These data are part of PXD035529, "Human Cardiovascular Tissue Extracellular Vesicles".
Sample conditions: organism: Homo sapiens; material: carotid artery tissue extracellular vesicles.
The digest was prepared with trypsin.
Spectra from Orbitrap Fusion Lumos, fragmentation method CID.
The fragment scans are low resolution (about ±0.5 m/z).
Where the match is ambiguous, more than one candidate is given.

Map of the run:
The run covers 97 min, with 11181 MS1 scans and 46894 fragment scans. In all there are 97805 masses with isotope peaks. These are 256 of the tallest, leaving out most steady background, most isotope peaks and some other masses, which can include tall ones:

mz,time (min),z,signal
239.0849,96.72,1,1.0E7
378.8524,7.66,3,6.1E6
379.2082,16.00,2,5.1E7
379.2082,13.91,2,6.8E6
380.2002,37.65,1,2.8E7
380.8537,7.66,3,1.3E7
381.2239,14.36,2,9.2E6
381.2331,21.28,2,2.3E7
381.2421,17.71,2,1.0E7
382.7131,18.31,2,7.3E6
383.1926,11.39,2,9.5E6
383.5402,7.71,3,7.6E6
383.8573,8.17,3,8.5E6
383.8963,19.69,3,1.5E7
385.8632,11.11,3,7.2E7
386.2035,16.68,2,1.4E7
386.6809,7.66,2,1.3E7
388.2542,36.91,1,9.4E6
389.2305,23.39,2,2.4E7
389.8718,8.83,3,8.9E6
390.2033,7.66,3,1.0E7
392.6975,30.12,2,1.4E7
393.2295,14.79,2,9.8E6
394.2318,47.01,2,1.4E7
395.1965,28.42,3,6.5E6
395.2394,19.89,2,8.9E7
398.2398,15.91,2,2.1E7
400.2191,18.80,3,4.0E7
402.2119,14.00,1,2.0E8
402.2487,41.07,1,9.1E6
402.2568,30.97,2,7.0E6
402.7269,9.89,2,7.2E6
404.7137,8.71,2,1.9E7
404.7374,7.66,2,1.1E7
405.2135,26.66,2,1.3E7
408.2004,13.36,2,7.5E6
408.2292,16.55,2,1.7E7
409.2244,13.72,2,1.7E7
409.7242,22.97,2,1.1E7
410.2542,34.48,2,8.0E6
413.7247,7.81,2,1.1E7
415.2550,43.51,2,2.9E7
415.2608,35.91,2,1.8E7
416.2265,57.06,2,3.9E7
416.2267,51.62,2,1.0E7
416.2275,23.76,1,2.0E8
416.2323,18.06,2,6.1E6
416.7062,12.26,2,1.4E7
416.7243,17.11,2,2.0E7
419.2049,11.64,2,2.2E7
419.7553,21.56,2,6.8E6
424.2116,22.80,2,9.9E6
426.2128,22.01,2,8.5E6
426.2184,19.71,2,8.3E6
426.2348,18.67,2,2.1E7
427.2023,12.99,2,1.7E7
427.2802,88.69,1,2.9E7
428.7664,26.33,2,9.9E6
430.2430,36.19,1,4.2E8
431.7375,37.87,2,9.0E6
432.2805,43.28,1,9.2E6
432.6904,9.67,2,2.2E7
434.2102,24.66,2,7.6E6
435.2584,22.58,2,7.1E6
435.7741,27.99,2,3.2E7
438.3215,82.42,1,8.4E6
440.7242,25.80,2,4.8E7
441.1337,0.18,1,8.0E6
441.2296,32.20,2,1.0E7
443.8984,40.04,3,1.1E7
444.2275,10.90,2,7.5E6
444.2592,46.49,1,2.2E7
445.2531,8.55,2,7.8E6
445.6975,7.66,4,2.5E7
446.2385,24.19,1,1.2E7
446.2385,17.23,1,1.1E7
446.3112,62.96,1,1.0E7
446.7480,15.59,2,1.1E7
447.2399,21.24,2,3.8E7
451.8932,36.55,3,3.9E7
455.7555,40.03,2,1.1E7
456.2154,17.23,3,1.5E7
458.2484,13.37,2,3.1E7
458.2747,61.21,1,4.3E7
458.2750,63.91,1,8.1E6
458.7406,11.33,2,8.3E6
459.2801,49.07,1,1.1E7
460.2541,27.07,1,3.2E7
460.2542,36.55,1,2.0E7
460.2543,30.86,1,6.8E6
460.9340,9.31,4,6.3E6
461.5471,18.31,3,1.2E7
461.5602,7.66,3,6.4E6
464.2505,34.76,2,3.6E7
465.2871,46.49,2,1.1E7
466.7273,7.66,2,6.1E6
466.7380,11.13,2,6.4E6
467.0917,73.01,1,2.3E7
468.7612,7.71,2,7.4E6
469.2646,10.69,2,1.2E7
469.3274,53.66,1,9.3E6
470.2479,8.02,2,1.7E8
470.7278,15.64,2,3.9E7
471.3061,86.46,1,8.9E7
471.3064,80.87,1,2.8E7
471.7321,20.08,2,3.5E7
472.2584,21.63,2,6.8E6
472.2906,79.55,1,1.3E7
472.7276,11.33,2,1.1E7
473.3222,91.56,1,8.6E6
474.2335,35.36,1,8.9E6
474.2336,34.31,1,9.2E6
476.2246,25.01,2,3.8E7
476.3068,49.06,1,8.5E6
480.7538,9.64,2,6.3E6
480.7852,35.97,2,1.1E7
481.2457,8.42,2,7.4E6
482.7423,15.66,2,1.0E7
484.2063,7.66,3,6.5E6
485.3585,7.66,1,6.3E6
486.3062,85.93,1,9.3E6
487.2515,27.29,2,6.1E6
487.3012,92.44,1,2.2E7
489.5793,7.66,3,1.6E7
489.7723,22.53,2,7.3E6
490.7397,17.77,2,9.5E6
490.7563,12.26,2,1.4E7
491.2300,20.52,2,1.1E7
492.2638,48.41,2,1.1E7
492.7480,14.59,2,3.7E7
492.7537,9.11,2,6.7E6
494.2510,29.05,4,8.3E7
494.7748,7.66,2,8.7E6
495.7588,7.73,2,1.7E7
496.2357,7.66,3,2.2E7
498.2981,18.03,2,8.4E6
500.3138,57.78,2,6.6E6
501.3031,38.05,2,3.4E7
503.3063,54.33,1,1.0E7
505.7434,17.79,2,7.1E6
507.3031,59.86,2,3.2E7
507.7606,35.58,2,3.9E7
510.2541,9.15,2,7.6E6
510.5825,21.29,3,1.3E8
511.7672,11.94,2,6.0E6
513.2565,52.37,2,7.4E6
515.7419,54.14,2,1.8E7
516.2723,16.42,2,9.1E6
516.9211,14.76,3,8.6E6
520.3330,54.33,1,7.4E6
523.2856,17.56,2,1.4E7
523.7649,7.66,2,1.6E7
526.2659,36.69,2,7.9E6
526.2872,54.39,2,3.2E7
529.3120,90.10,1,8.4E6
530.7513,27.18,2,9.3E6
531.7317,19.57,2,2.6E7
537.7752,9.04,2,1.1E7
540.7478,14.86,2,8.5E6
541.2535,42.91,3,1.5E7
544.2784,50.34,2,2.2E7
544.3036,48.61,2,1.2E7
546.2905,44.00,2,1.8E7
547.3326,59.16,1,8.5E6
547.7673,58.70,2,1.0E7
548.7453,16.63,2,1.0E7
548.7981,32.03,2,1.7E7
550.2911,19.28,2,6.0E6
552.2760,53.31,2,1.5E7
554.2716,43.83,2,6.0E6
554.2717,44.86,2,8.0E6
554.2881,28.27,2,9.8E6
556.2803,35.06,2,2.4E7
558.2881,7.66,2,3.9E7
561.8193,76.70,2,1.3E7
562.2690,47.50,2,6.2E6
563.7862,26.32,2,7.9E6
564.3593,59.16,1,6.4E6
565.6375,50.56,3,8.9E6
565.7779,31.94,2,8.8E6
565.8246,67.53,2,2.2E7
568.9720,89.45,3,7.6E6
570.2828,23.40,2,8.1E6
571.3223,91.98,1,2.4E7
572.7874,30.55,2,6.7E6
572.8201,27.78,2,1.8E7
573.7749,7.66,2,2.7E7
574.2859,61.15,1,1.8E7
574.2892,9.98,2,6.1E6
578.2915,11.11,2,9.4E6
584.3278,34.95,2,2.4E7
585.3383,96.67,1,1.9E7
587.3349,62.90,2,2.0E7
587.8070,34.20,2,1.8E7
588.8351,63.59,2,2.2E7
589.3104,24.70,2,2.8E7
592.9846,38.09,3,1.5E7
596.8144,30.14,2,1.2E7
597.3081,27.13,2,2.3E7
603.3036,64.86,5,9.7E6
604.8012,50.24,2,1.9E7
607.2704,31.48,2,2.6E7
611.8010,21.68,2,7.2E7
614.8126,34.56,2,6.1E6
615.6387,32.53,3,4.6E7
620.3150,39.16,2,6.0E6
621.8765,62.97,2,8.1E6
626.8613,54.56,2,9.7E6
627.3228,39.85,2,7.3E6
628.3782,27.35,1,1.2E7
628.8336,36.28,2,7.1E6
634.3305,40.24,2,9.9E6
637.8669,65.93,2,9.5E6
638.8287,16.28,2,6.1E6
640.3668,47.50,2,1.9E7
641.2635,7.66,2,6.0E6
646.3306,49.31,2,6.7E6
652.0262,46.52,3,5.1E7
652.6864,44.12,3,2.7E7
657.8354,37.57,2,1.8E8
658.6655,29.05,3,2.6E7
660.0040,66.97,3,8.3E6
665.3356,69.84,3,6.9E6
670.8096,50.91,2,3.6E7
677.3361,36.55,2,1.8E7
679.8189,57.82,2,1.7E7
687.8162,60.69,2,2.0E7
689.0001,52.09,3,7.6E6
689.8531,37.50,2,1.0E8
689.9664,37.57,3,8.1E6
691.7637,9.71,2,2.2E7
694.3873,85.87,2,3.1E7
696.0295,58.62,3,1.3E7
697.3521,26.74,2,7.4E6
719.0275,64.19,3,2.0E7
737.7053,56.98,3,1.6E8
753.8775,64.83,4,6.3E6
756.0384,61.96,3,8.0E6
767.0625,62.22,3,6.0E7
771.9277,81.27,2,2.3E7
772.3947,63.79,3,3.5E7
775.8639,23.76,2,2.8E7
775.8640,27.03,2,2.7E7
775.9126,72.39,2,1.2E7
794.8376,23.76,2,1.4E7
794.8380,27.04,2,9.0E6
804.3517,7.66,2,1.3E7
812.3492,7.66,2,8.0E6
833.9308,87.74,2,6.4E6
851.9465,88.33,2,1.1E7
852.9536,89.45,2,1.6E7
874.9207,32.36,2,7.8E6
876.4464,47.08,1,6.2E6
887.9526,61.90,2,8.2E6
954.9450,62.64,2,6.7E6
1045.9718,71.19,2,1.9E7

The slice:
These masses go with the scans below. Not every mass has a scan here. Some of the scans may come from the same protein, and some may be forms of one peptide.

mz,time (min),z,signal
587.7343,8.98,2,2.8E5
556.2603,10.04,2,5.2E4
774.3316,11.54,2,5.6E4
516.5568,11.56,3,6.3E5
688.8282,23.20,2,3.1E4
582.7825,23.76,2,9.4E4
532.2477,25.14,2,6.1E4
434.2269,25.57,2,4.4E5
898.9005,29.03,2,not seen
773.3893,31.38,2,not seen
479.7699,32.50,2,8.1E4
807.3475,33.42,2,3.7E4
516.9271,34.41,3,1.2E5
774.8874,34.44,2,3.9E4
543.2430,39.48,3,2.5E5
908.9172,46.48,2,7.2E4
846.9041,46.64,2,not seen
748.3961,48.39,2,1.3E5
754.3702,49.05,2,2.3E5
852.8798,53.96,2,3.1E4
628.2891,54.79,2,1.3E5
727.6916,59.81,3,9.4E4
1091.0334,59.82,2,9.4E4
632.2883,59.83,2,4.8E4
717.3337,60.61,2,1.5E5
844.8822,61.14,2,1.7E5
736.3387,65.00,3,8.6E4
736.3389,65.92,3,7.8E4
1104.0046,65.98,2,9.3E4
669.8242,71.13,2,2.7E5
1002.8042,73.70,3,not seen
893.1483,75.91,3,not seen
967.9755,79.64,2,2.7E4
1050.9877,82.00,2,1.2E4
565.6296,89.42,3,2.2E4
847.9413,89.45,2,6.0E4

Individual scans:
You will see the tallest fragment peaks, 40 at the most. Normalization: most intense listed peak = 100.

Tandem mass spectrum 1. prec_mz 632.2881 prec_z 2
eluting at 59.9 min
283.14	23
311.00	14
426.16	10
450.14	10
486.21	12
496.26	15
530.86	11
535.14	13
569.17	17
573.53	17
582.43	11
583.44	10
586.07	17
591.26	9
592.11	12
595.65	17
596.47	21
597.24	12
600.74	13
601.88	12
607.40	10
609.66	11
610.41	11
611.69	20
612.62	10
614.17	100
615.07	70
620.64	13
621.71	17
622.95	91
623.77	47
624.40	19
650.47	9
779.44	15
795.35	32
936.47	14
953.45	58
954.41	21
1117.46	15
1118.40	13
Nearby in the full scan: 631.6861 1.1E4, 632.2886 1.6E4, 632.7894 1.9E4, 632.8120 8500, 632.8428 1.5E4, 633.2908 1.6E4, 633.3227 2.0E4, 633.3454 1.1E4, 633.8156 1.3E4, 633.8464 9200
Ions assigned:
y3 +FW(+15.99)K	496.26
y7	953.45
b2 +YF	311.00
b3 +D	426.16
b8	1117.46
a2	283.14
p-H2O++	622.95
y7 13C	954.41
b8 13C	1118.40
Candidate peptides:
1. YFDDQVFW(+15.99)K, likely, 70%
2. something unlisted, unlikely, 30%
Protein: Blood group Rh(D) polypeptide (RHD, Q02161) (or a close relative), if the peptide is right

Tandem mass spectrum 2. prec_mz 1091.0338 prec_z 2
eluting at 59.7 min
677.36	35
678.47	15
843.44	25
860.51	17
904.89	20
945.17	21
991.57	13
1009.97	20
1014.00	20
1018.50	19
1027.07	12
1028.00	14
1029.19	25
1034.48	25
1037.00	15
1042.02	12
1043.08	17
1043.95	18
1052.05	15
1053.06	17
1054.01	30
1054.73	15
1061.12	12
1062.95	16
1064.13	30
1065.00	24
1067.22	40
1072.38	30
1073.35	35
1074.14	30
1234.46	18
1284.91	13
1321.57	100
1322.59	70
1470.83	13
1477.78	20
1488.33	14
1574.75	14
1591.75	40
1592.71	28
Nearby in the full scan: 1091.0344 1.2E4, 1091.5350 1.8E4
Ions assigned:
y5	677.36
y9	1018.50
y11 +TD	1234.46
y12 +S	1321.57
y14 +GV	1477.78
y15 +N	1591.75
b8	860.51
y15-NH3	1574.75
b8-NH3	843.44
y5 13C	678.47
y12 13C	1322.59
y15 13C	1592.71
Candidate peptides:
1. FNTNINGVSTDNGGLYIEPR, probable, 90%
Protein: Collagenase ColG (colG, Q9X721, Hathewaya histolytica)

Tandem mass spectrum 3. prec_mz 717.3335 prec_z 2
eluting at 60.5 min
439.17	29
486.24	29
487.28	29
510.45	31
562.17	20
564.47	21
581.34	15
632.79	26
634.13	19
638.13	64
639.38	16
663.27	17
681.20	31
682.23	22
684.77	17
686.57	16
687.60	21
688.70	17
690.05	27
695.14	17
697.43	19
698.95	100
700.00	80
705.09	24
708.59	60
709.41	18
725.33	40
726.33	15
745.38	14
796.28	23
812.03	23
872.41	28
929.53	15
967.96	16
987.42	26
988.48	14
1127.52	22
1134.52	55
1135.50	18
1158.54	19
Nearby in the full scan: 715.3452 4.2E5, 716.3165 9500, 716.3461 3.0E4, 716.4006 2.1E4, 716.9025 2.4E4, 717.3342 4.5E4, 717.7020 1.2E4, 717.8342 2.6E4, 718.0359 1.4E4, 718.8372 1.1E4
Ions assigned:
y3 +YEK	439.17
y5 +AA	581.34
y6 +G	638.13
y7 +S	725.33
y8 +F	872.41
y9 +D	987.42
y10 +F	1134.52
b5	562.17
b7 +FS	796.28
b11	1158.54
p-H2O++	708.59
y7 13C	726.33
y9 13C	988.48
y10 13C	1135.50
Candidate peptides:
1. GIEFDFSGAAYEK, confident, 99%
Protein: Collagenase ColG (colG, Q9X721, Hathewaya histolytica)

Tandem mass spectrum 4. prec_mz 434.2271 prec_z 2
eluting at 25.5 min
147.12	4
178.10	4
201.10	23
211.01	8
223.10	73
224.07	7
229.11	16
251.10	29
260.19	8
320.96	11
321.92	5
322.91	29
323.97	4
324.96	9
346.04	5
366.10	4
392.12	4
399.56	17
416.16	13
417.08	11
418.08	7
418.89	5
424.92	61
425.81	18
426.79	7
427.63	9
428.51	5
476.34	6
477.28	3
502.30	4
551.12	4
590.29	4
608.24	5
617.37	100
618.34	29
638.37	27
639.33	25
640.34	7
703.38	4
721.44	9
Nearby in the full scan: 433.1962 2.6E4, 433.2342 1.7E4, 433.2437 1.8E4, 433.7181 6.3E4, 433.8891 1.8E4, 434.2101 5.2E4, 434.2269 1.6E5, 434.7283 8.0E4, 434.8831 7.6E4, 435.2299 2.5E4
Ions assigned:
y1 +K	147.12
y2 +I	260.19
y4 +EI	502.30
y5 +D	617.37
b2 +SY	251.10
b3 +D	366.10
b5 +EI	608.24
b6 +I	721.44
b5-H2O	590.29
b6-H2O	703.38
a2	223.10
p-H2O++	424.92
y5 13C	618.34
Candidate peptides:
1. SYDEIIK, probable, 90%
Protein: Collagenase ColG (colG, Q9X721, Hathewaya histolytica)

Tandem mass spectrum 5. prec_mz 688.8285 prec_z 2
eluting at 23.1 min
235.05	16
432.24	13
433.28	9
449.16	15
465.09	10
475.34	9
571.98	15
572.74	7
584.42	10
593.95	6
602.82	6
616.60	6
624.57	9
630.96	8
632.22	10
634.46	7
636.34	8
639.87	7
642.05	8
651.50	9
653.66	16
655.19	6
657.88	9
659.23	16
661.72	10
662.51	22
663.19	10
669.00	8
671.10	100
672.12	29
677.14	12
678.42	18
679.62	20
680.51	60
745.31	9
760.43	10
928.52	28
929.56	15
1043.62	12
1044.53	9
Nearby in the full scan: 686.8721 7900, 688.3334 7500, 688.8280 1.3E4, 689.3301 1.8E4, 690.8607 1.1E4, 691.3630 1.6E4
Ions assigned:
y3 +EQR	432.24
y5 +TV	632.22
y6 +Q	760.43
y8 +PA	928.52
y9 +D	1043.62
y10++ +V	571.98
b2 +AM(+31.99)	235.05
b4 +VD	449.16
b7 +PAQ	745.31
y8 13C	929.56
y9 13C	1044.53
Candidate peptides:
1. AM(+31.99)VDPAQTVEQR, probable, 90%
Protein: Carnitine O-palmitoyltransferase 1, liver isoform (CPT1A, P50416)

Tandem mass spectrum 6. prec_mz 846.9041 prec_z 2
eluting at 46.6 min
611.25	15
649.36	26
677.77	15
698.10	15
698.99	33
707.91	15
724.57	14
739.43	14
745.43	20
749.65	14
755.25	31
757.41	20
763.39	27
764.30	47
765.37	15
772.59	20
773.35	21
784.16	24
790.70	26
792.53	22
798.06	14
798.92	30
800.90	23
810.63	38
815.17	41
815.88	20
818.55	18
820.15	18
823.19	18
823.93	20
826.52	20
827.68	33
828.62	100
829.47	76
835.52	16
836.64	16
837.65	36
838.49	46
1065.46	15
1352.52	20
Ions assigned:
y5	649.36
y6 +D	764.30
y7 +A	835.52
y9 +TE	1065.46
y12 +TGE	1352.52
b6-NH3	611.25
p-H2O++	837.65
y6 13C	765.37
Candidate peptides:
1. NLLTGETEADPEM(+31.99)IK, unlikely, 35%
2. something unlisted, likely, 65%
Protein: Putative lipid scramblase CLPTM1 (CLPTM1, O96005), if the peptide is right

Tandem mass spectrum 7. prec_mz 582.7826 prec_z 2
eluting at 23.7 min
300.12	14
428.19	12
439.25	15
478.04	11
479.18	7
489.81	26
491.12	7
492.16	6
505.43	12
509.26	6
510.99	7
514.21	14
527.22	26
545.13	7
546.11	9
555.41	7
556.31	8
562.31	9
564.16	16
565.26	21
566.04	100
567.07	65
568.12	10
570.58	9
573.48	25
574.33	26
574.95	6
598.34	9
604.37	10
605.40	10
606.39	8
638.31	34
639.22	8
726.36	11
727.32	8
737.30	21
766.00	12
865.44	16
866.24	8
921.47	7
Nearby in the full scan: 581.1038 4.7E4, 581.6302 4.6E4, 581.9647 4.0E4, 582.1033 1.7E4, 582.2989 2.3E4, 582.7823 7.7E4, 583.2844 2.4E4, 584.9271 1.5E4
Ions assigned:
y3 +EM(+31.99)K	439.25
y5 +AQ	638.31
y6 +V	737.30
y7 +Q	865.44
y8++ +L	489.81
b3 +DAL	300.12
b4 +Q	428.19
b5 +V	527.22
b6 +A	598.34
b7 +Q	726.36
b5-H2O	509.26
y5 13C	639.22
Candidate peptides:
1. DALQVAQEM(+31.99)K, probable, 85%
2. something unlisted, unlikely, 15%
Protein: Ras-related protein Rab-34 (RAB34, Q9BZG1)

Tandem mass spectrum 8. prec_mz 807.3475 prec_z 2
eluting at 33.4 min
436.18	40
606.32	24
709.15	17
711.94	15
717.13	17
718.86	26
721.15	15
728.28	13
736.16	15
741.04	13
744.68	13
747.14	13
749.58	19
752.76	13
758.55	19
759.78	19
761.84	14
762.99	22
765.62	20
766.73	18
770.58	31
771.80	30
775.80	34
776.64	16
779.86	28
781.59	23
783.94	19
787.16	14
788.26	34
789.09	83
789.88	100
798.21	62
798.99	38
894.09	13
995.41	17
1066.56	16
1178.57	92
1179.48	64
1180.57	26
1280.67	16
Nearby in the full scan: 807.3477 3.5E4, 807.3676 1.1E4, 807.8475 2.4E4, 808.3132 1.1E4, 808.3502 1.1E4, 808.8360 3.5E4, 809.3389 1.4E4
Ions assigned:
y5	606.32
y6 +D	721.15
y11	1178.57
b4	436.18
b8-H2O	788.26
b7-H2O or y14-H2O++	717.13
p-H2O++	798.21
y11 13C	1179.48
Candidate peptides:
1. M(+31.99)GNTPDSASDNLGFR, possible, 40%
2. something unlisted, possible, 60%
Protein: Inactive C-alpha-formylglycine-generating enzyme 2 (SUMF2, Q8NBJ7), if the peptide is right

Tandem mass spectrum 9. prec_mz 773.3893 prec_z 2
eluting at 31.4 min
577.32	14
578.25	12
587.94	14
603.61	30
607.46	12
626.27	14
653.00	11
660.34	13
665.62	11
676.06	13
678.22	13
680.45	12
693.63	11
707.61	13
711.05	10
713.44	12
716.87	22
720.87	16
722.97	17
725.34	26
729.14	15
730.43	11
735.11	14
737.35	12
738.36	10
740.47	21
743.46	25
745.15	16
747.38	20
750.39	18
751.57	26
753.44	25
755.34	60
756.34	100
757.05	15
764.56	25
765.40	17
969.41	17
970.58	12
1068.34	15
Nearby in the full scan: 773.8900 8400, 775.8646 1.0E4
Ions assigned:
y7	753.44
y9 +TD	969.41
y10 +V	1068.34
y11++ +H	603.61
b5	577.32
b6 +T	678.22
b6-H2O	660.34
p-H2O++	764.56
y9 13C	970.58
Candidate peptides:
1. NLLHVTDTGVGM(+31.99)TR, unlikely, 35%
2. something unlisted, likely, 65%
Protein: Endoplasmin (HSP90B1, P14625), if the peptide is right

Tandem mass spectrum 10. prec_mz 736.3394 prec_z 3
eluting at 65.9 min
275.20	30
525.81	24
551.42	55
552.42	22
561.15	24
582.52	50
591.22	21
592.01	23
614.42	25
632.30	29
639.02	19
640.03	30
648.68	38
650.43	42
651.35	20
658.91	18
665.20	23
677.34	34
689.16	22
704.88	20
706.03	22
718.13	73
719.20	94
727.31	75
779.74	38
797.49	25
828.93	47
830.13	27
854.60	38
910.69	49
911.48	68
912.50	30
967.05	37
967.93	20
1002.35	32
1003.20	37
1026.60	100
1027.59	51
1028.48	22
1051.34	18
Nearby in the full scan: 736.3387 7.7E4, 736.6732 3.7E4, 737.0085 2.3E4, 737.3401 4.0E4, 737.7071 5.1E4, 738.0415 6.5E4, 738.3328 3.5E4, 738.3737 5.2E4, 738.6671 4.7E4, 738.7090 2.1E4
Ions assigned:
y3 +AGK	275.20
y5 +YI	551.42
y6 +V	650.43
y7 +F	797.49
y8 +G	854.60
y9 +G	911.48
y10 +D	1026.60
b6	632.30
b11++	591.22
b12++ +D	648.68
b13++ +G	677.34
b14++ +G	706.03
b16++ +FV	828.93
b17++ +Y	910.69
b18++ +I	967.05
b19++ +A	1002.35
b10-H2O++	525.81
b11-H2O++	582.52
b12-H2O++	640.03
y5 13C	552.42
y6 13C	651.35
y9 13C	912.50
y10 13C	1027.59
Candidate peptides:
1. IM(+15.99)NGEADAM(+31.99)SLDGGFVYIAGK, unlikely, 35%
2. something unlisted, likely, 65%
Protein: Serotransferrin (TF, P02787), if the peptide is right

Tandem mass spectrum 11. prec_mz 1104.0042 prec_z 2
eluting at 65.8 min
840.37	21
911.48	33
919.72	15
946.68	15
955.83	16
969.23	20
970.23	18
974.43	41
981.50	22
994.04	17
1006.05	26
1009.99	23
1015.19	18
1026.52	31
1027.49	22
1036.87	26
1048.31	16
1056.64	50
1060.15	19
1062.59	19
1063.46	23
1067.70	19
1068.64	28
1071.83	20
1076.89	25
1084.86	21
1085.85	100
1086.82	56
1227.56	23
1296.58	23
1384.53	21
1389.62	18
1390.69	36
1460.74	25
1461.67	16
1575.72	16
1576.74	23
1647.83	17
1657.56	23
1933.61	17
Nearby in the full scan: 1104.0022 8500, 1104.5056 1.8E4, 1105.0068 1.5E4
Ions assigned:
y9	911.48
y10 +D	1026.52
y13 +M(+31.99)SL	1389.62
y14 +A	1460.74
y15 +D	1575.72
y19++	974.43
b9	981.50
b10 +S	1068.64
b12 +LD	1296.58
y10 13C	1027.49
y14 13C	1461.67
Candidate peptides:
1. IM(+15.99)NGEADAM(+31.99)SLDGGFVYIAGK, possible, 40%
2. something unlisted, possible, 60%
Protein: Serotransferrin (TF, P02787), if the peptide is right

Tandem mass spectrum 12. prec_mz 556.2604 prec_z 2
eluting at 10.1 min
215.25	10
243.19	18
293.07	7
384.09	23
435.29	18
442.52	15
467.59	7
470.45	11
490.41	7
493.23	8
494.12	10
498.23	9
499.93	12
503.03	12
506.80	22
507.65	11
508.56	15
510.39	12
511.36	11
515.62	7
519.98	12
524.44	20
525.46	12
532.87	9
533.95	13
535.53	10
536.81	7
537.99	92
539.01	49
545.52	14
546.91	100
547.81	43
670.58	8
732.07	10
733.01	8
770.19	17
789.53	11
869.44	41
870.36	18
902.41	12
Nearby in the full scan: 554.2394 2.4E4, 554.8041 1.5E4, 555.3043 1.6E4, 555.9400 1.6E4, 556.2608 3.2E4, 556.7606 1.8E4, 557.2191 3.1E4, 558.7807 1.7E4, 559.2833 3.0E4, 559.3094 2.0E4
Ions assigned:
y4	493.23
y6 +NM(+31.99)	770.19
y7 +V	869.44
y7++	435.29
y8++ +E	499.93
b2 +LE	243.19
a2	215.25
p-H2O++	546.91
y7 13C	870.36
Candidate peptides:
1. LEVNM(+31.99)QAM(+15.99)K, probable, 85%
2. something unlisted, unlikely, 15%
Protein: Myosin-10 (MYH10, P35580)

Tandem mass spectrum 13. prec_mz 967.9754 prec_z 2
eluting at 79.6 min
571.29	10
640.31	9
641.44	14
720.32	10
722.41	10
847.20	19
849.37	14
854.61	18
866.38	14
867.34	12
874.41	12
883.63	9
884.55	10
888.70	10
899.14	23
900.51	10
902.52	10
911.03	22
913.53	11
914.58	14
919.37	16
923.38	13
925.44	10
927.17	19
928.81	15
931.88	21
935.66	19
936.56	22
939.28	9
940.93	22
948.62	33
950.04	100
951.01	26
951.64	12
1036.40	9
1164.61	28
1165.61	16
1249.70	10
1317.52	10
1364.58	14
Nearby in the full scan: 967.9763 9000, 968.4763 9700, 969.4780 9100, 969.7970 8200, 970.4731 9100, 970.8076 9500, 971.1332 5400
Ions assigned:
y5	571.29
y7 +M(+31.99)D	849.37
y8 +V	948.62
y10 +ES	1164.61
y15++	847.20
b8	900.51
b11 +SVM(+31.99)	1249.70
b12 +D	1364.58
b6-H2O	640.31
b6-NH3	641.44
y10 13C	1165.61
Candidate peptides:
1. LEGPFNIESVM(+31.99)DPIDVK, probable, 90%
Protein: Glypican-4 (GPC4, O75487) (or a close relative)

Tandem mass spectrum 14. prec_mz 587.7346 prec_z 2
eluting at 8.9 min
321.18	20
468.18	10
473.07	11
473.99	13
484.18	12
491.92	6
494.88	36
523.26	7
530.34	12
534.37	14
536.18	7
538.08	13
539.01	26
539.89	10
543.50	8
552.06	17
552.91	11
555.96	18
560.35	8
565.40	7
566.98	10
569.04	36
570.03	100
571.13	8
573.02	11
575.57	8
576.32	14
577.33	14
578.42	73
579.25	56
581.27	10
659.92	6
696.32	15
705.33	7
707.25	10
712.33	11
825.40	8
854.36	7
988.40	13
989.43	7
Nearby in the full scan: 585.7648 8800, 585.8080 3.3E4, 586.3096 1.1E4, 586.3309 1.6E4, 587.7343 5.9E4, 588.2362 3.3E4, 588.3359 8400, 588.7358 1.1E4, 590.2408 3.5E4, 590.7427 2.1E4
Ions assigned:
y3 +SSK	321.18
y4 +M(+31.99)	484.18
y6 +DL	712.33
y8 +M(+15.99)E	988.40
y8++	494.88
b7	854.36
p-H2O++	578.42
y8 13C	989.43
Candidate peptides:
1. ADM(+15.99)EDLM(+31.99)SSK, probable, 90%
Protein: Myosin-10 (MYH10, P35580)

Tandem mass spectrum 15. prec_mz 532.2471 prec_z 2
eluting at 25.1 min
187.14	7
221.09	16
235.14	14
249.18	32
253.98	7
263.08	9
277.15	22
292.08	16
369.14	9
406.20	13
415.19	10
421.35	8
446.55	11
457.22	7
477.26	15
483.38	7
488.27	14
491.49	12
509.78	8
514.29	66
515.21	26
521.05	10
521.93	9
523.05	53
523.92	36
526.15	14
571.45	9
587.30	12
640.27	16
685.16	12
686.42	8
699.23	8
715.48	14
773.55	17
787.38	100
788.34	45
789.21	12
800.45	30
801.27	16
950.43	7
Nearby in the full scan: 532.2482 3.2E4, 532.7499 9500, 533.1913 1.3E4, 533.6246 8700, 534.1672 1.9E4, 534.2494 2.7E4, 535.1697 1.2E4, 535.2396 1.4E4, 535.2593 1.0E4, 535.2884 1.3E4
Ions assigned:
y5	477.26
y6 +M(+31.99)	640.27
y7 +F	787.38
y8 +Y	950.43
b2 +IY	277.15
b4 +FM(+31.99)	587.30
b6 +AG	715.48
a2	249.18
y4 or b3-H2O	406.20
p-H2O++	523.05
y7 13C	788.34
Candidate peptides:
1. IYFM(+31.99)AGSSR, probable, 90%
Protein: Endoplasmin (HSP90B1, P14625)

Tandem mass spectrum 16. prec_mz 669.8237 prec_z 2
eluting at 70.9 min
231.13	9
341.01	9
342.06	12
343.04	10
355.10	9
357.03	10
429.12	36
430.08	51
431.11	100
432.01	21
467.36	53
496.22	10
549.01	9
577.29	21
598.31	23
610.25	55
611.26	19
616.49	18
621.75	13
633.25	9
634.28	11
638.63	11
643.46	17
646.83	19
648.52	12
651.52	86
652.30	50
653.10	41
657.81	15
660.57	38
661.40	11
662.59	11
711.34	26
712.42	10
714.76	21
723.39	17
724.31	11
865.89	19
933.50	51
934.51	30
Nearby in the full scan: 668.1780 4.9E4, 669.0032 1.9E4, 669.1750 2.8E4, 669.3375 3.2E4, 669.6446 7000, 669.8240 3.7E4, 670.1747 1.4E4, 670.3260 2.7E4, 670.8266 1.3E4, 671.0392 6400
Ions assigned:
y3 +WM(+31.99)K	496.22
y4 +N	610.25
y5 +L	723.39
y7 +PL	933.50
y7++	467.36
b5	616.49
b5-H2O	598.31
b6-H2O	711.34
p-H2O++	660.57
y4 13C	611.26
b6-H2O 13C	712.42
y7 13C	934.51
Candidate peptides:
1. EFEPLLNWM(+31.99)K, unlikely, 30%
2. EFEPLLNW(+31.99)MK, unlikely, 10%
3. something unlisted, possible, 60%
The doubt is over which residue is modified.
Protein: Endoplasmin (HSP90B1, P14625), if the peptide is right

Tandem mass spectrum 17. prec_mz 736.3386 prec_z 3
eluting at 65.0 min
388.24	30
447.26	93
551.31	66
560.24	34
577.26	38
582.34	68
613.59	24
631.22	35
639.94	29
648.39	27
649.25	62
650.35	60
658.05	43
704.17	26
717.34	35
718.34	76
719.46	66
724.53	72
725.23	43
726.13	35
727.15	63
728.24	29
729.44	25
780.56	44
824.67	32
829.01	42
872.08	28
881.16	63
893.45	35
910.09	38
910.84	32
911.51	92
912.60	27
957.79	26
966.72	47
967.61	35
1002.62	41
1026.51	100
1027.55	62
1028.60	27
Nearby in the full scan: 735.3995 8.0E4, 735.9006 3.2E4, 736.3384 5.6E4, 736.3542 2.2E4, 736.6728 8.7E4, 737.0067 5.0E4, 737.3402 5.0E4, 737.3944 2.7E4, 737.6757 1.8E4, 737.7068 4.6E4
Ions assigned:
y4	388.24
y5 +Y	551.31
y6 +V	650.35
y9 +GGF	911.51
y10 +D	1026.51
y12++ +SL	613.59
y15++ +DAM(+15.99)	780.56
b5	577.26
b6 +A	648.39
b12++	649.25
b16++	829.01
b17++ +Y	910.84
b19++ +IA	1002.62
y9-H2O	893.45
b11-H2O++	582.34
b12-H2O++	639.94
y9 13C	912.60
y10 13C	1027.55
Candidate peptides:
1. IM(+31.99)NGEADAM(+15.99)SLDGGFVYIAGK, unlikely, 35%
2. something unlisted, likely, 65%
Protein: Serotransferrin (TF, P02787), if the peptide is right

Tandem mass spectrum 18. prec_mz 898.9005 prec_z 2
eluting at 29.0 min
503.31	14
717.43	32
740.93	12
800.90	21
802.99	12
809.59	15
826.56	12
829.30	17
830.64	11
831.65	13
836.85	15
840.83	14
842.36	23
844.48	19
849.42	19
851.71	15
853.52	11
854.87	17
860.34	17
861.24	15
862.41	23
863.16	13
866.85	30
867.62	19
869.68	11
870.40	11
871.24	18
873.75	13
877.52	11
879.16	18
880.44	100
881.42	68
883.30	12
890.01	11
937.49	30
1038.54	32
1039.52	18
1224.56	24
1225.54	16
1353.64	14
Ions assigned:
y4	503.31
y6 +TL	717.43
y7 +Y	880.44
y8 +G	937.49
y9 +T	1038.54
y11 +GE	1224.56
y12 +E	1353.64
b8	860.34
y7-H2O	862.41
b8-H2O	842.36
p-H2O++	890.01
y7 13C	881.42
y9 13C	1039.52
y11 13C	1225.54
Candidate peptides:
1. EDAQEGETGYTLQEAR, confident, 99%
Protein: Phage structural protein (NCTC503_02171, A0A4V6KEY6, Hathewaya histolytica)

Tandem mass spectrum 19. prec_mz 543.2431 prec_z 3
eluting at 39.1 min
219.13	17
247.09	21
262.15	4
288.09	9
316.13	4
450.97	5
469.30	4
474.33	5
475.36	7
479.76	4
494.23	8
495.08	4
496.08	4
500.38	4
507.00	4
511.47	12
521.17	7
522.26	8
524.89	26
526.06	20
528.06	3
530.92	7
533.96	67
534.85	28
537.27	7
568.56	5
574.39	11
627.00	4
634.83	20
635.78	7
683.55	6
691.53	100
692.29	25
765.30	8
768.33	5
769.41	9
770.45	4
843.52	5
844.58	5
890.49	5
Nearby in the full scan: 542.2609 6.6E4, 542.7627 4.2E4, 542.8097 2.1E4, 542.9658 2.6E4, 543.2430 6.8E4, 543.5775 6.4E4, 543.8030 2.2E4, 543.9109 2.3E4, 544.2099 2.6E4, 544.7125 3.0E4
Ions assigned:
y4	522.26
y7++ +FH(+15.99)D	469.30
y10++ +TDD	634.83
y11++ +I	691.53
b2 +VF	247.09
a2	219.13
Candidate peptides:
1. VFITDDFH(+15.99)DM(+15.99)MPK, unlikely, 25%
2. VFITDDFH(+15.99)DMM(+15.99)PK, unlikely, 10%
3. VFITDDFHDM(+15.99)M(+15.99)PK, unlikely, 10%
4. something unlisted, possible, 55%
The doubt is over which residue is modified.
Protein: Endoplasmin (HSP90B1, P14625), if the peptide is right

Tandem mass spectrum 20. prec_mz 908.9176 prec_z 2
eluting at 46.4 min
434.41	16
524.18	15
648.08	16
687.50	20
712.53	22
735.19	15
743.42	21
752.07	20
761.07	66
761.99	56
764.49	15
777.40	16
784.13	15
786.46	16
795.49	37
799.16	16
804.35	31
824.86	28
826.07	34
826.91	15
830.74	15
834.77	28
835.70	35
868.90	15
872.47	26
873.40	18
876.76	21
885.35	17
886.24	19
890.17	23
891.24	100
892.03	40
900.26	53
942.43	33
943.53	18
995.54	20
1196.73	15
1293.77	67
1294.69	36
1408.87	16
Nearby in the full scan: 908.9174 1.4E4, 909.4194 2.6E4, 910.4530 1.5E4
Ions assigned:
y4	434.41
y7 +FLT	795.49
y9 +SI	995.54
y11 +NS	1196.73
y12 +P	1293.77
y13 +D	1408.87
y15++ +AS	784.13
b5	524.18
b7 +PN	735.19
y7-H2O	777.40
b8-H2O	804.35
p-H2O++	900.26
y12 13C	1294.69
Candidate peptides:
1. M(+31.99)SASDPNSSIFLTDTAK, probable, 85%
2. something unlisted, unlikely, 15%
Protein: Tryptophan--tRNA ligase, cytoplasmic (WARS1, P23381)

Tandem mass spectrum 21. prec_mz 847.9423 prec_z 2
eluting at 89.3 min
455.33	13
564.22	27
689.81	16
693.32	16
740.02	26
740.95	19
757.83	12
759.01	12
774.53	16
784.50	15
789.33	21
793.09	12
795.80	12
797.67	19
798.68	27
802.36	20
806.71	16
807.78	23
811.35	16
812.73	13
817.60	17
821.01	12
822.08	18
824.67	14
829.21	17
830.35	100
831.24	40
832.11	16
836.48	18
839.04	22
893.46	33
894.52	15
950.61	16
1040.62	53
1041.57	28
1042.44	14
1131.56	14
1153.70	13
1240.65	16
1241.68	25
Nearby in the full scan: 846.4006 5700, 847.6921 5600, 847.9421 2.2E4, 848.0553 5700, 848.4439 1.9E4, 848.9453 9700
Ions assigned:
y4	564.22
y5 +E	693.32
y7 +SL	893.46
y8 +F	1040.62
y9 +I	1153.70
y10 +S	1240.65
y13++ +PQQ	797.67
b4	455.33
b7 +SIF	802.36
b10 +SLE	1131.56
y6-NH3	789.33
b7-H2O	784.50
p-H2O++	839.04
y7 13C	894.52
y8 13C	1041.57
Candidate peptides:
1. TPQQSIFSLEELFR, confident, 99%
Protein: Collagenase ColG (colG, Q9X721, Hathewaya histolytica)

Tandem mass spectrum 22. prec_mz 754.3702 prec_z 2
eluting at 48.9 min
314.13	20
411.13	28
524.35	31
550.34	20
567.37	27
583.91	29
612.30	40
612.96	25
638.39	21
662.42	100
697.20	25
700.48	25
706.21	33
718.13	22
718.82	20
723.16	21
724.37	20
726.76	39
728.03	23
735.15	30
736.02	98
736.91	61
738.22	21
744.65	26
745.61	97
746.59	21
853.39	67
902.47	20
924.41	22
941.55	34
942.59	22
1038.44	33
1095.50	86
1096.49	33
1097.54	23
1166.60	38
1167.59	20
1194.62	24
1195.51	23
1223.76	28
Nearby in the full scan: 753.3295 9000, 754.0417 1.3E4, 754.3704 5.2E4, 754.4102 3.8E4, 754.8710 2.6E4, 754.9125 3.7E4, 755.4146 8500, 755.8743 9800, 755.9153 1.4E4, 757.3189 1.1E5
Ions assigned:
y3 +TM(+31.99)K	411.13
y4 +L	524.35
y6 +DV	738.22
y7 +D	853.39
y8 +A	924.41
y9 +N	1038.44
y10 +G	1095.50
y11 +V	1194.62
y12++ +E	662.42
y13++ +L	718.82
b3 +ALE	314.13
b6-NH3	567.37
b7-NH3	638.39
p-H2O++	745.61
y10 13C	1096.49
Candidate peptides:
1. ALEVGNADDVLTM(+31.99)K, probable, 90%
Protein: Collagenase ColG (colG, Q9X721, Hathewaya histolytica)

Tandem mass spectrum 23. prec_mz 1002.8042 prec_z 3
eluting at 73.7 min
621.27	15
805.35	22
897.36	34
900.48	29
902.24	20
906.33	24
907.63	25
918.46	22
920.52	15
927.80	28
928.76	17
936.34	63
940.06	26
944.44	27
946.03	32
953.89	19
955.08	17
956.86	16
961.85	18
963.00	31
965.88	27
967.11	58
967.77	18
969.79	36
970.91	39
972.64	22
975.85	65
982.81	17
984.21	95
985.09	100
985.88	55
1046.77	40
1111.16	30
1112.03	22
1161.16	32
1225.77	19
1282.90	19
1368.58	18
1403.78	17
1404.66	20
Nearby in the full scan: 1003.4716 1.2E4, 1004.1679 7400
Ions assigned:
y5	621.27
y14++	805.35
y17++ +QAA	940.06
y18++ +A	975.85
y20++ +AA	1046.77
y21++ +E	1111.16
y24++ +DEV	1282.90
y26++ +GN	1368.58
y27++ +A	1403.78
y27+++	936.34
y28+++ +T	969.79
b9-H2O	897.36
Candidate peptides:
1. VTAGNDEVEAAAQAAGIHDAIM(+31.99)AFPEGYR, unlikely, 35%
2. something unlisted, likely, 65%
Protein: ATP-binding cassette sub-family B member 6 (ABCB6, Q9NP58), if the peptide is right

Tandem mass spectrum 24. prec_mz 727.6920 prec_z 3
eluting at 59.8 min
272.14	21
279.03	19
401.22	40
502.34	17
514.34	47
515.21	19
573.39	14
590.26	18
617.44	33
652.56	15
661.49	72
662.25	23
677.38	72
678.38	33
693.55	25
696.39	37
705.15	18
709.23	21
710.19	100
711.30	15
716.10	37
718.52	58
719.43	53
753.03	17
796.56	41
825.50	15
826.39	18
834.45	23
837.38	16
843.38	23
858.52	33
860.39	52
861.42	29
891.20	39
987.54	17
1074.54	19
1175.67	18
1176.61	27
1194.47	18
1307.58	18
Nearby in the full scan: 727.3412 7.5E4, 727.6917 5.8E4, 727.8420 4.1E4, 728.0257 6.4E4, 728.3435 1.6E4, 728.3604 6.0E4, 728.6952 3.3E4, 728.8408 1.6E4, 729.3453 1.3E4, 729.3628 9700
Ions assigned:
y2 +PR	272.14
y3 +E	401.22
y4 +I	514.34
y5 +Y	677.38
y12++	661.49
y15++ +NGV	796.56
b5	590.26
b8 +NGV	860.39
b14++	696.39
b15++ +L	753.03
b16++ +Y	834.45
b17++ +I	891.20
y12-H2O++	652.56
b8-NH3	843.38
b16-H2O++	825.50
y4 13C	515.21
y5 13C	678.38
b8 13C	861.42
Candidate peptides:
1. FNTNINGVSTDNGGLYIEPR, probable, 90%
Protein: Collagenase ColG (colG, Q9X721, Hathewaya histolytica)

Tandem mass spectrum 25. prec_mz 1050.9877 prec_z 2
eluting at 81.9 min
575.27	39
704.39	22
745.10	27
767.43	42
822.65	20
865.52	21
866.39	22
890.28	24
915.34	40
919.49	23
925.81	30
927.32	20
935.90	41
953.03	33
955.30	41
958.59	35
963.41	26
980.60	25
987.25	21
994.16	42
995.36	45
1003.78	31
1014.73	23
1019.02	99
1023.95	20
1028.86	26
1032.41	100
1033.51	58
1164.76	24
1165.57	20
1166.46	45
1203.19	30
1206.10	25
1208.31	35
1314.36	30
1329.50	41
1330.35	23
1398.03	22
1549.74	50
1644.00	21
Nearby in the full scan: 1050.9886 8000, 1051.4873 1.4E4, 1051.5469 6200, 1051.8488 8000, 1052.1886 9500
Ions assigned:
y6	767.43
y10	1166.46
y11 +Y	1329.50
y13 +GY	1549.74
y16++ +FYL	987.25
b10	1164.76
y8-H2O	919.49
b10 13C	1165.57
y11 13C	1330.35
Candidate peptides:
1. AGFYLGYYNDGLSYLNDR, probable, 90%
Protein: Collagenase ColG (colG, Q9X721, Hathewaya histolytica)

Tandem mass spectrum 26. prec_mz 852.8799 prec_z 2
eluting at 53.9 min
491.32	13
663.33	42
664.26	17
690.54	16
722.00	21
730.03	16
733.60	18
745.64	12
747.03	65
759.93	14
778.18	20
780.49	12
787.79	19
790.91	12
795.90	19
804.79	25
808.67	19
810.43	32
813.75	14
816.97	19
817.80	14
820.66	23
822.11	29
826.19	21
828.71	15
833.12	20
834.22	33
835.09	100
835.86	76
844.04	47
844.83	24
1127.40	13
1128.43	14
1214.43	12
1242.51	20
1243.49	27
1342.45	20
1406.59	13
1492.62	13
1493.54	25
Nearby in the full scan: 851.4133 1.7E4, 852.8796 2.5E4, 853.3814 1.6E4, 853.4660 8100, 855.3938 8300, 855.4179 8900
Ions assigned:
y5	491.32
y7 +GD	663.33
y8 +F	810.43
y10 +W(+15.99)D	1127.40
y11 +D	1242.51
y13 +SY	1492.62
y13++	747.03
b6	780.49
b10	1214.43
b12 +GA	1342.45
a11	1243.49
p-H2O++	844.04
y7 13C	664.26
Candidate peptides:
1. IVSYDW(+15.99)DFGDGATSR, probable, 90%
Protein: Collagenase ColG (colG, Q9X721, Hathewaya histolytica)

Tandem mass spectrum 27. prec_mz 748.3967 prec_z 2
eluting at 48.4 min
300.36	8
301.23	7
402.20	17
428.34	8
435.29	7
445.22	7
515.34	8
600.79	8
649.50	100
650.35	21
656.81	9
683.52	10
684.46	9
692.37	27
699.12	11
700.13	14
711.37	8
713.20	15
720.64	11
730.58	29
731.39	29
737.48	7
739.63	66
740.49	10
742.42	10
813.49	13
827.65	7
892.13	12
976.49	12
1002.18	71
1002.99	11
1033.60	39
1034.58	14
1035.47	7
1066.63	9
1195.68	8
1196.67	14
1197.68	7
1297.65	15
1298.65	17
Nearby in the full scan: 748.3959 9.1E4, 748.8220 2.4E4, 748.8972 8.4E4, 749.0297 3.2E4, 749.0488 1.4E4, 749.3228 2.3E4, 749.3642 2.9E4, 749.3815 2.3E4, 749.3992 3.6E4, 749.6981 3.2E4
Ions assigned:
y3 +GPK	301.23
y4 +T	402.20
y5 +L	515.34
y7 +NL	742.42
y8 +A	813.49
y9 +M(+31.99)	976.49
y10 +G	1033.60
y11 +Y	1196.67
y12 +T	1297.65
y12++	649.50
y13++ +V	699.12
b3 +VVT	300.36
b11	1195.68
b4-H2O	445.22
a4	435.29
p-H2O++	739.63
y10 13C	1034.58
y11 13C	1197.68
Candidate peptides:
1. VVTYGM(+31.99)ANLLTGPK, probable, 90%
Protein: Synaptic vesicle membrane protein VAT-1 homolog (VAT1, Q99536)

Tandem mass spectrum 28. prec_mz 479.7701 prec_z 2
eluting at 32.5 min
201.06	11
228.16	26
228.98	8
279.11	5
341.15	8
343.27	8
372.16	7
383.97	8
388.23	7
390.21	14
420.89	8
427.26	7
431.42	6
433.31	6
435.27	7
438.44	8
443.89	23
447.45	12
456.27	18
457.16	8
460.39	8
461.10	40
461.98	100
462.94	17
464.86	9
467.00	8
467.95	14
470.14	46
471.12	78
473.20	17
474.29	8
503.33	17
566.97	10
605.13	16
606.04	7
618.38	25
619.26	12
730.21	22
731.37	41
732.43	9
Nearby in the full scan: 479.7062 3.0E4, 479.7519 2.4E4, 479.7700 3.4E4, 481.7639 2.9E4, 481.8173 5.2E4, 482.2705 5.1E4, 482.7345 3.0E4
Ions assigned:
y3 +QSR	390.21
y4 +L	503.33
y5 +D	618.38
y6 +I	731.37
b2 +LN	228.16
b3 +I	341.15
b4 +D	456.27
y3-H2O	372.16
p-H2O++	471.12
b4 13C	457.16
y5 13C	619.26
y6 13C	732.43
Candidate peptides:
1. LNIDLQSR, confident, 99%
Protein: Phage structural protein (NCTC503_02171, A0A4V6KEY6, Hathewaya histolytica)

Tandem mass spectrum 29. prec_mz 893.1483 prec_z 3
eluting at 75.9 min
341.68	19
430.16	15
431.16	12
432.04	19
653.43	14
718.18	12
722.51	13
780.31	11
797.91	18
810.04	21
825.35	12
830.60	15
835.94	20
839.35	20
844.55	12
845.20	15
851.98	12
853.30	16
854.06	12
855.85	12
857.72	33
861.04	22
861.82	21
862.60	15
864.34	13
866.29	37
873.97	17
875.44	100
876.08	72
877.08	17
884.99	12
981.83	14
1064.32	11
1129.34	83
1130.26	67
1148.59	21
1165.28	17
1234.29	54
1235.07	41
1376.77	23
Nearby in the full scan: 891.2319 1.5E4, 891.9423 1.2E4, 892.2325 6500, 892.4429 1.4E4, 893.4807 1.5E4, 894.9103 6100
Ions assigned:
y23++	1129.34
y25++ +PL	1234.29
y26+++ +P	855.85
b18++	866.29
b18-H2O++	857.72
a9	844.55
Candidate peptides:
1. LPPLPVTPGM(+31.99)EGAGVVIAVGEGVSDRK, unlikely, 35%
2. something unlisted, likely, 65%
Protein: Synaptic vesicle membrane protein VAT-1 homolog (VAT1, Q99536), if the peptide is right

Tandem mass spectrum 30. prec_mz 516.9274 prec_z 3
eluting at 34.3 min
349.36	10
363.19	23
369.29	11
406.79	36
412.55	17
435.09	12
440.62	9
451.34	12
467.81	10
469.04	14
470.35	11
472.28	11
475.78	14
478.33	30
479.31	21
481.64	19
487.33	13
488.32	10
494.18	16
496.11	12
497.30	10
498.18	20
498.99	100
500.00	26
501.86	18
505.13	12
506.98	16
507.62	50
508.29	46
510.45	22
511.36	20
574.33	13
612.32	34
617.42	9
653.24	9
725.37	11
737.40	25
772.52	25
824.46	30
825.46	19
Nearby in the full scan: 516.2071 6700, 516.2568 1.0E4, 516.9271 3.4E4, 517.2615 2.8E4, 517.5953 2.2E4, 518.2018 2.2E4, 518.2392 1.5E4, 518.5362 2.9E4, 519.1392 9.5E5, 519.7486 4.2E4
Ions assigned:
y4	487.33
y5 +S	574.33
y6 +Y	737.40
y7 +S	824.46
b5	498.18
b6 +N	612.32
b7 +I	725.37
b7++	363.19
b8++ +S	406.79
y7 13C	825.46
Candidate peptides:
1. HDSASNISYSLNIK, probable, 90%
Protein: Collagenase ColG (colG, Q9X721, Hathewaya histolytica)

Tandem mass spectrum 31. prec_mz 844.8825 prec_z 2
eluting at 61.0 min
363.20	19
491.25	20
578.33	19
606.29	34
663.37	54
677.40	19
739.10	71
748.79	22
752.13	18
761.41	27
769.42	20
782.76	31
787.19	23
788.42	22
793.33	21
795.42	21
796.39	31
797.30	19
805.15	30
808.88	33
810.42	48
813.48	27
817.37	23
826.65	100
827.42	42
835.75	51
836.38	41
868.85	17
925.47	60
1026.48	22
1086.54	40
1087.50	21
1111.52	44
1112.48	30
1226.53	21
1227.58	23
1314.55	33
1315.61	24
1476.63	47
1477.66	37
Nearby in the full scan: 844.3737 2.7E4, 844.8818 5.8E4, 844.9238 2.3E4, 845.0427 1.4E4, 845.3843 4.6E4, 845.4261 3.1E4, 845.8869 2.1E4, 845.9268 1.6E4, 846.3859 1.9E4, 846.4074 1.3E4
Relative to scan 26, the neutral mass is about 15.99 Da lighter. Shared peaks include scan 26's y5, y7 and y8. Shifted by that mass, divided by the ion's charge: scan 26's y10 to 1111.52, y11 to 1226.53, y13 to 1476.63, y13++ to 739.10.
Ions assigned:
y3 +TSR	363.20
y5 +GA	491.25
y6 +D	606.29
y7 +G	663.37
y8 +F	810.42
y9 +D	925.47
y10 +W	1111.52
y11 +D	1226.53
y13 +SY	1476.63
y13++	739.10
b5	578.33
b8 +WDF	1026.48
y8-NH3	793.33
a11	1227.58
p-H2O++	835.75
y10 13C	1112.48
y13 13C	1477.66
Candidate peptides:
1. IVSYDWDFGDGATSR, confident, 99%
Protein: Collagenase ColG (colG, Q9X721, Hathewaya histolytica)

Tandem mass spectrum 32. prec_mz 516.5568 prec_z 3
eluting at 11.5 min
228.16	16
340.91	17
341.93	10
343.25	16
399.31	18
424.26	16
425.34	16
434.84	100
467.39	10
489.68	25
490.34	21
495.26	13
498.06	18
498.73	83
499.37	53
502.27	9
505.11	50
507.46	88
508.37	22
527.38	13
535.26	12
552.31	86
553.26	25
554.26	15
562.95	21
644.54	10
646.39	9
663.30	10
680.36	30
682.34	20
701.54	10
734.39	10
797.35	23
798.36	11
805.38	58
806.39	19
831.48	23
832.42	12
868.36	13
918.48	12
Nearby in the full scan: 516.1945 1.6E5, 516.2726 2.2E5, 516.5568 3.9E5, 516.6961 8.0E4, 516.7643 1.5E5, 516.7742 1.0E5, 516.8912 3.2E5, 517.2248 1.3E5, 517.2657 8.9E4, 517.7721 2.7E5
Ions assigned:
y3 +M(+31.99)NK	424.26
y4 +A	495.26
y5 +G	552.31
y6 +Q	680.36
y6++	340.91
y10++	498.06
b7	682.34
b8 +D	797.35
b8++	399.31
b9 +A	868.36
b9++	434.84
b10++ +Q	498.73
b11++ +G	527.38
b12++ +A	562.95
b13++ +M(+31.99)	644.54
b14++ +N	701.54
y5-NH3	535.26
y6-NH3	663.30
y7-NH3	734.39
y5 13C	553.26
b8 13C	798.36
Candidate peptides:
1. HPGDFGADAQGAM(+31.99)NK, probable, 90%
Protein: Myoglobin (MB, P02144)

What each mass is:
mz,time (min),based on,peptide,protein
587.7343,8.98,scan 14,ADM(+15.99)EDLM(+31.99)SSK,MYH10
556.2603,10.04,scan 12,LEVNM(+31.99)QAM(+15.99)K,MYH10
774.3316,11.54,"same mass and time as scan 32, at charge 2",HPGDFGADAQGAM(+31.99)NK,MB
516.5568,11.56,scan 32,HPGDFGADAQGAM(+31.99)NK,MB
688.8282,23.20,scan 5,AM(+31.99)VDPAQTVEQR,CPT1A
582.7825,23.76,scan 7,DALQVAQEM(+31.99)K,RAB34
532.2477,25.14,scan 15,IYFM(+31.99)AGSSR,HSP90B1
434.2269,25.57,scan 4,SYDEIIK,colG
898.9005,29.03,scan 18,EDAQEGETGYTLQEAR,Phage structural protein (A0A4V6KEY6)
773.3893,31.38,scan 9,NLLHVTDTGVGM(+31.99)TR (only a guess),"HSP90B1, if the peptide is right"
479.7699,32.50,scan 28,LNIDLQSR,Phage structural protein (A0A4V6KEY6)
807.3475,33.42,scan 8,M(+31.99)GNTPDSASDNLGFR (only a guess),"SUMF2, if the peptide is right"
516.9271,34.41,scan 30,HDSASNISYSLNIK,colG
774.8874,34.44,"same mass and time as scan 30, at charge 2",HDSASNISYSLNIK,colG
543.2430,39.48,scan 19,VFITDDFH(+15.99)DM(+15.99)MPK (only a guess),"HSP90B1, if the peptide is right"
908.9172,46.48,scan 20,M(+31.99)SASDPNSSIFLTDTAK,WARS1
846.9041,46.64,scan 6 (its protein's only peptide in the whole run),NLLTGETEADPEM(+31.99)IK (only a guess),"CLPTM1, if the peptide is right (rests on one peptide)"
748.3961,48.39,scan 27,VVTYGM(+31.99)ANLLTGPK,VAT1
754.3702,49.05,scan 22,ALEVGNADDVLTM(+31.99)K,colG
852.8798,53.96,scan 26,IVSYDW(+15.99)DFGDGATSR,colG
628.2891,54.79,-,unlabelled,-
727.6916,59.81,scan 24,FNTNINGVSTDNGGLYIEPR,colG
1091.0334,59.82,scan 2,FNTNINGVSTDNGGLYIEPR,colG
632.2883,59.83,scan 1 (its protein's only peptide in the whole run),YFDDQVFW(+15.99)K (uncertain),"RHD (or a close relative), if the peptide is right (rests on one peptide)"
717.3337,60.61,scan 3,GIEFDFSGAAYEK,colG
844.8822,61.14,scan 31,IVSYDWDFGDGATSR,colG
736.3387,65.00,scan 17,IM(+31.99)NGEADAM(+15.99)SLDGGFVYIAGK (only a guess),"TF, if the peptide is right"
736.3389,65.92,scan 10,IM(+15.99)NGEADAM(+31.99)SLDGGFVYIAGK (only a guess),"TF, if the peptide is right"
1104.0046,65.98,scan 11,IM(+15.99)NGEADAM(+31.99)SLDGGFVYIAGK (only a guess),"TF, if the peptide is right"
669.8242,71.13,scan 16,EFEPLLNWM(+31.99)K (only a guess),"HSP90B1, if the peptide is right"
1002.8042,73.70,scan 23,VTAGNDEVEAAAQAAGIHDAIM(+31.99)AFPEGYR (only a guess),"ABCB6, if the peptide is right"
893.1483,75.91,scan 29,LPPLPVTPGM(+31.99)EGAGVVIAVGEGVSDRK (only a guess),"VAT1, if the peptide is right"
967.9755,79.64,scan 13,LEGPFNIESVM(+31.99)DPIDVK,GPC4 (or a close relative)
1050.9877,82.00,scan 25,AGFYLGYYNDGLSYLNDR,colG
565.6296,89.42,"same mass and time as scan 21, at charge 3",TPQQSIFSLEELFR,colG
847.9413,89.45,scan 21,TPQQSIFSLEELFR,colG

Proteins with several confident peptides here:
- Scans 2, 3, 4, 21, 22, 24, 25, 26, 30 and 31: 8 peptides of Collagenase ColG (colG, Q9X721, Hathewaya histolytica). These scans cover residues 195-212, 292-304, 458-471, 481-500, 509-522, 639-645, 828-842 and 987-1000 of its 1118 residues.
- Scans 12 and 14: 2 peptides of Myosin-10 (MYH10, P35580). These scans cover residues 1511-1520 and 1565-1573 of its 1976 residues.
- Scans 18 and 28: 2 peptides of Phage structural protein (NCTC503_02171, A0A4V6KEY6, Hathewaya histolytica). These scans cover residues 247-262 and 319-326 of its 814 residues.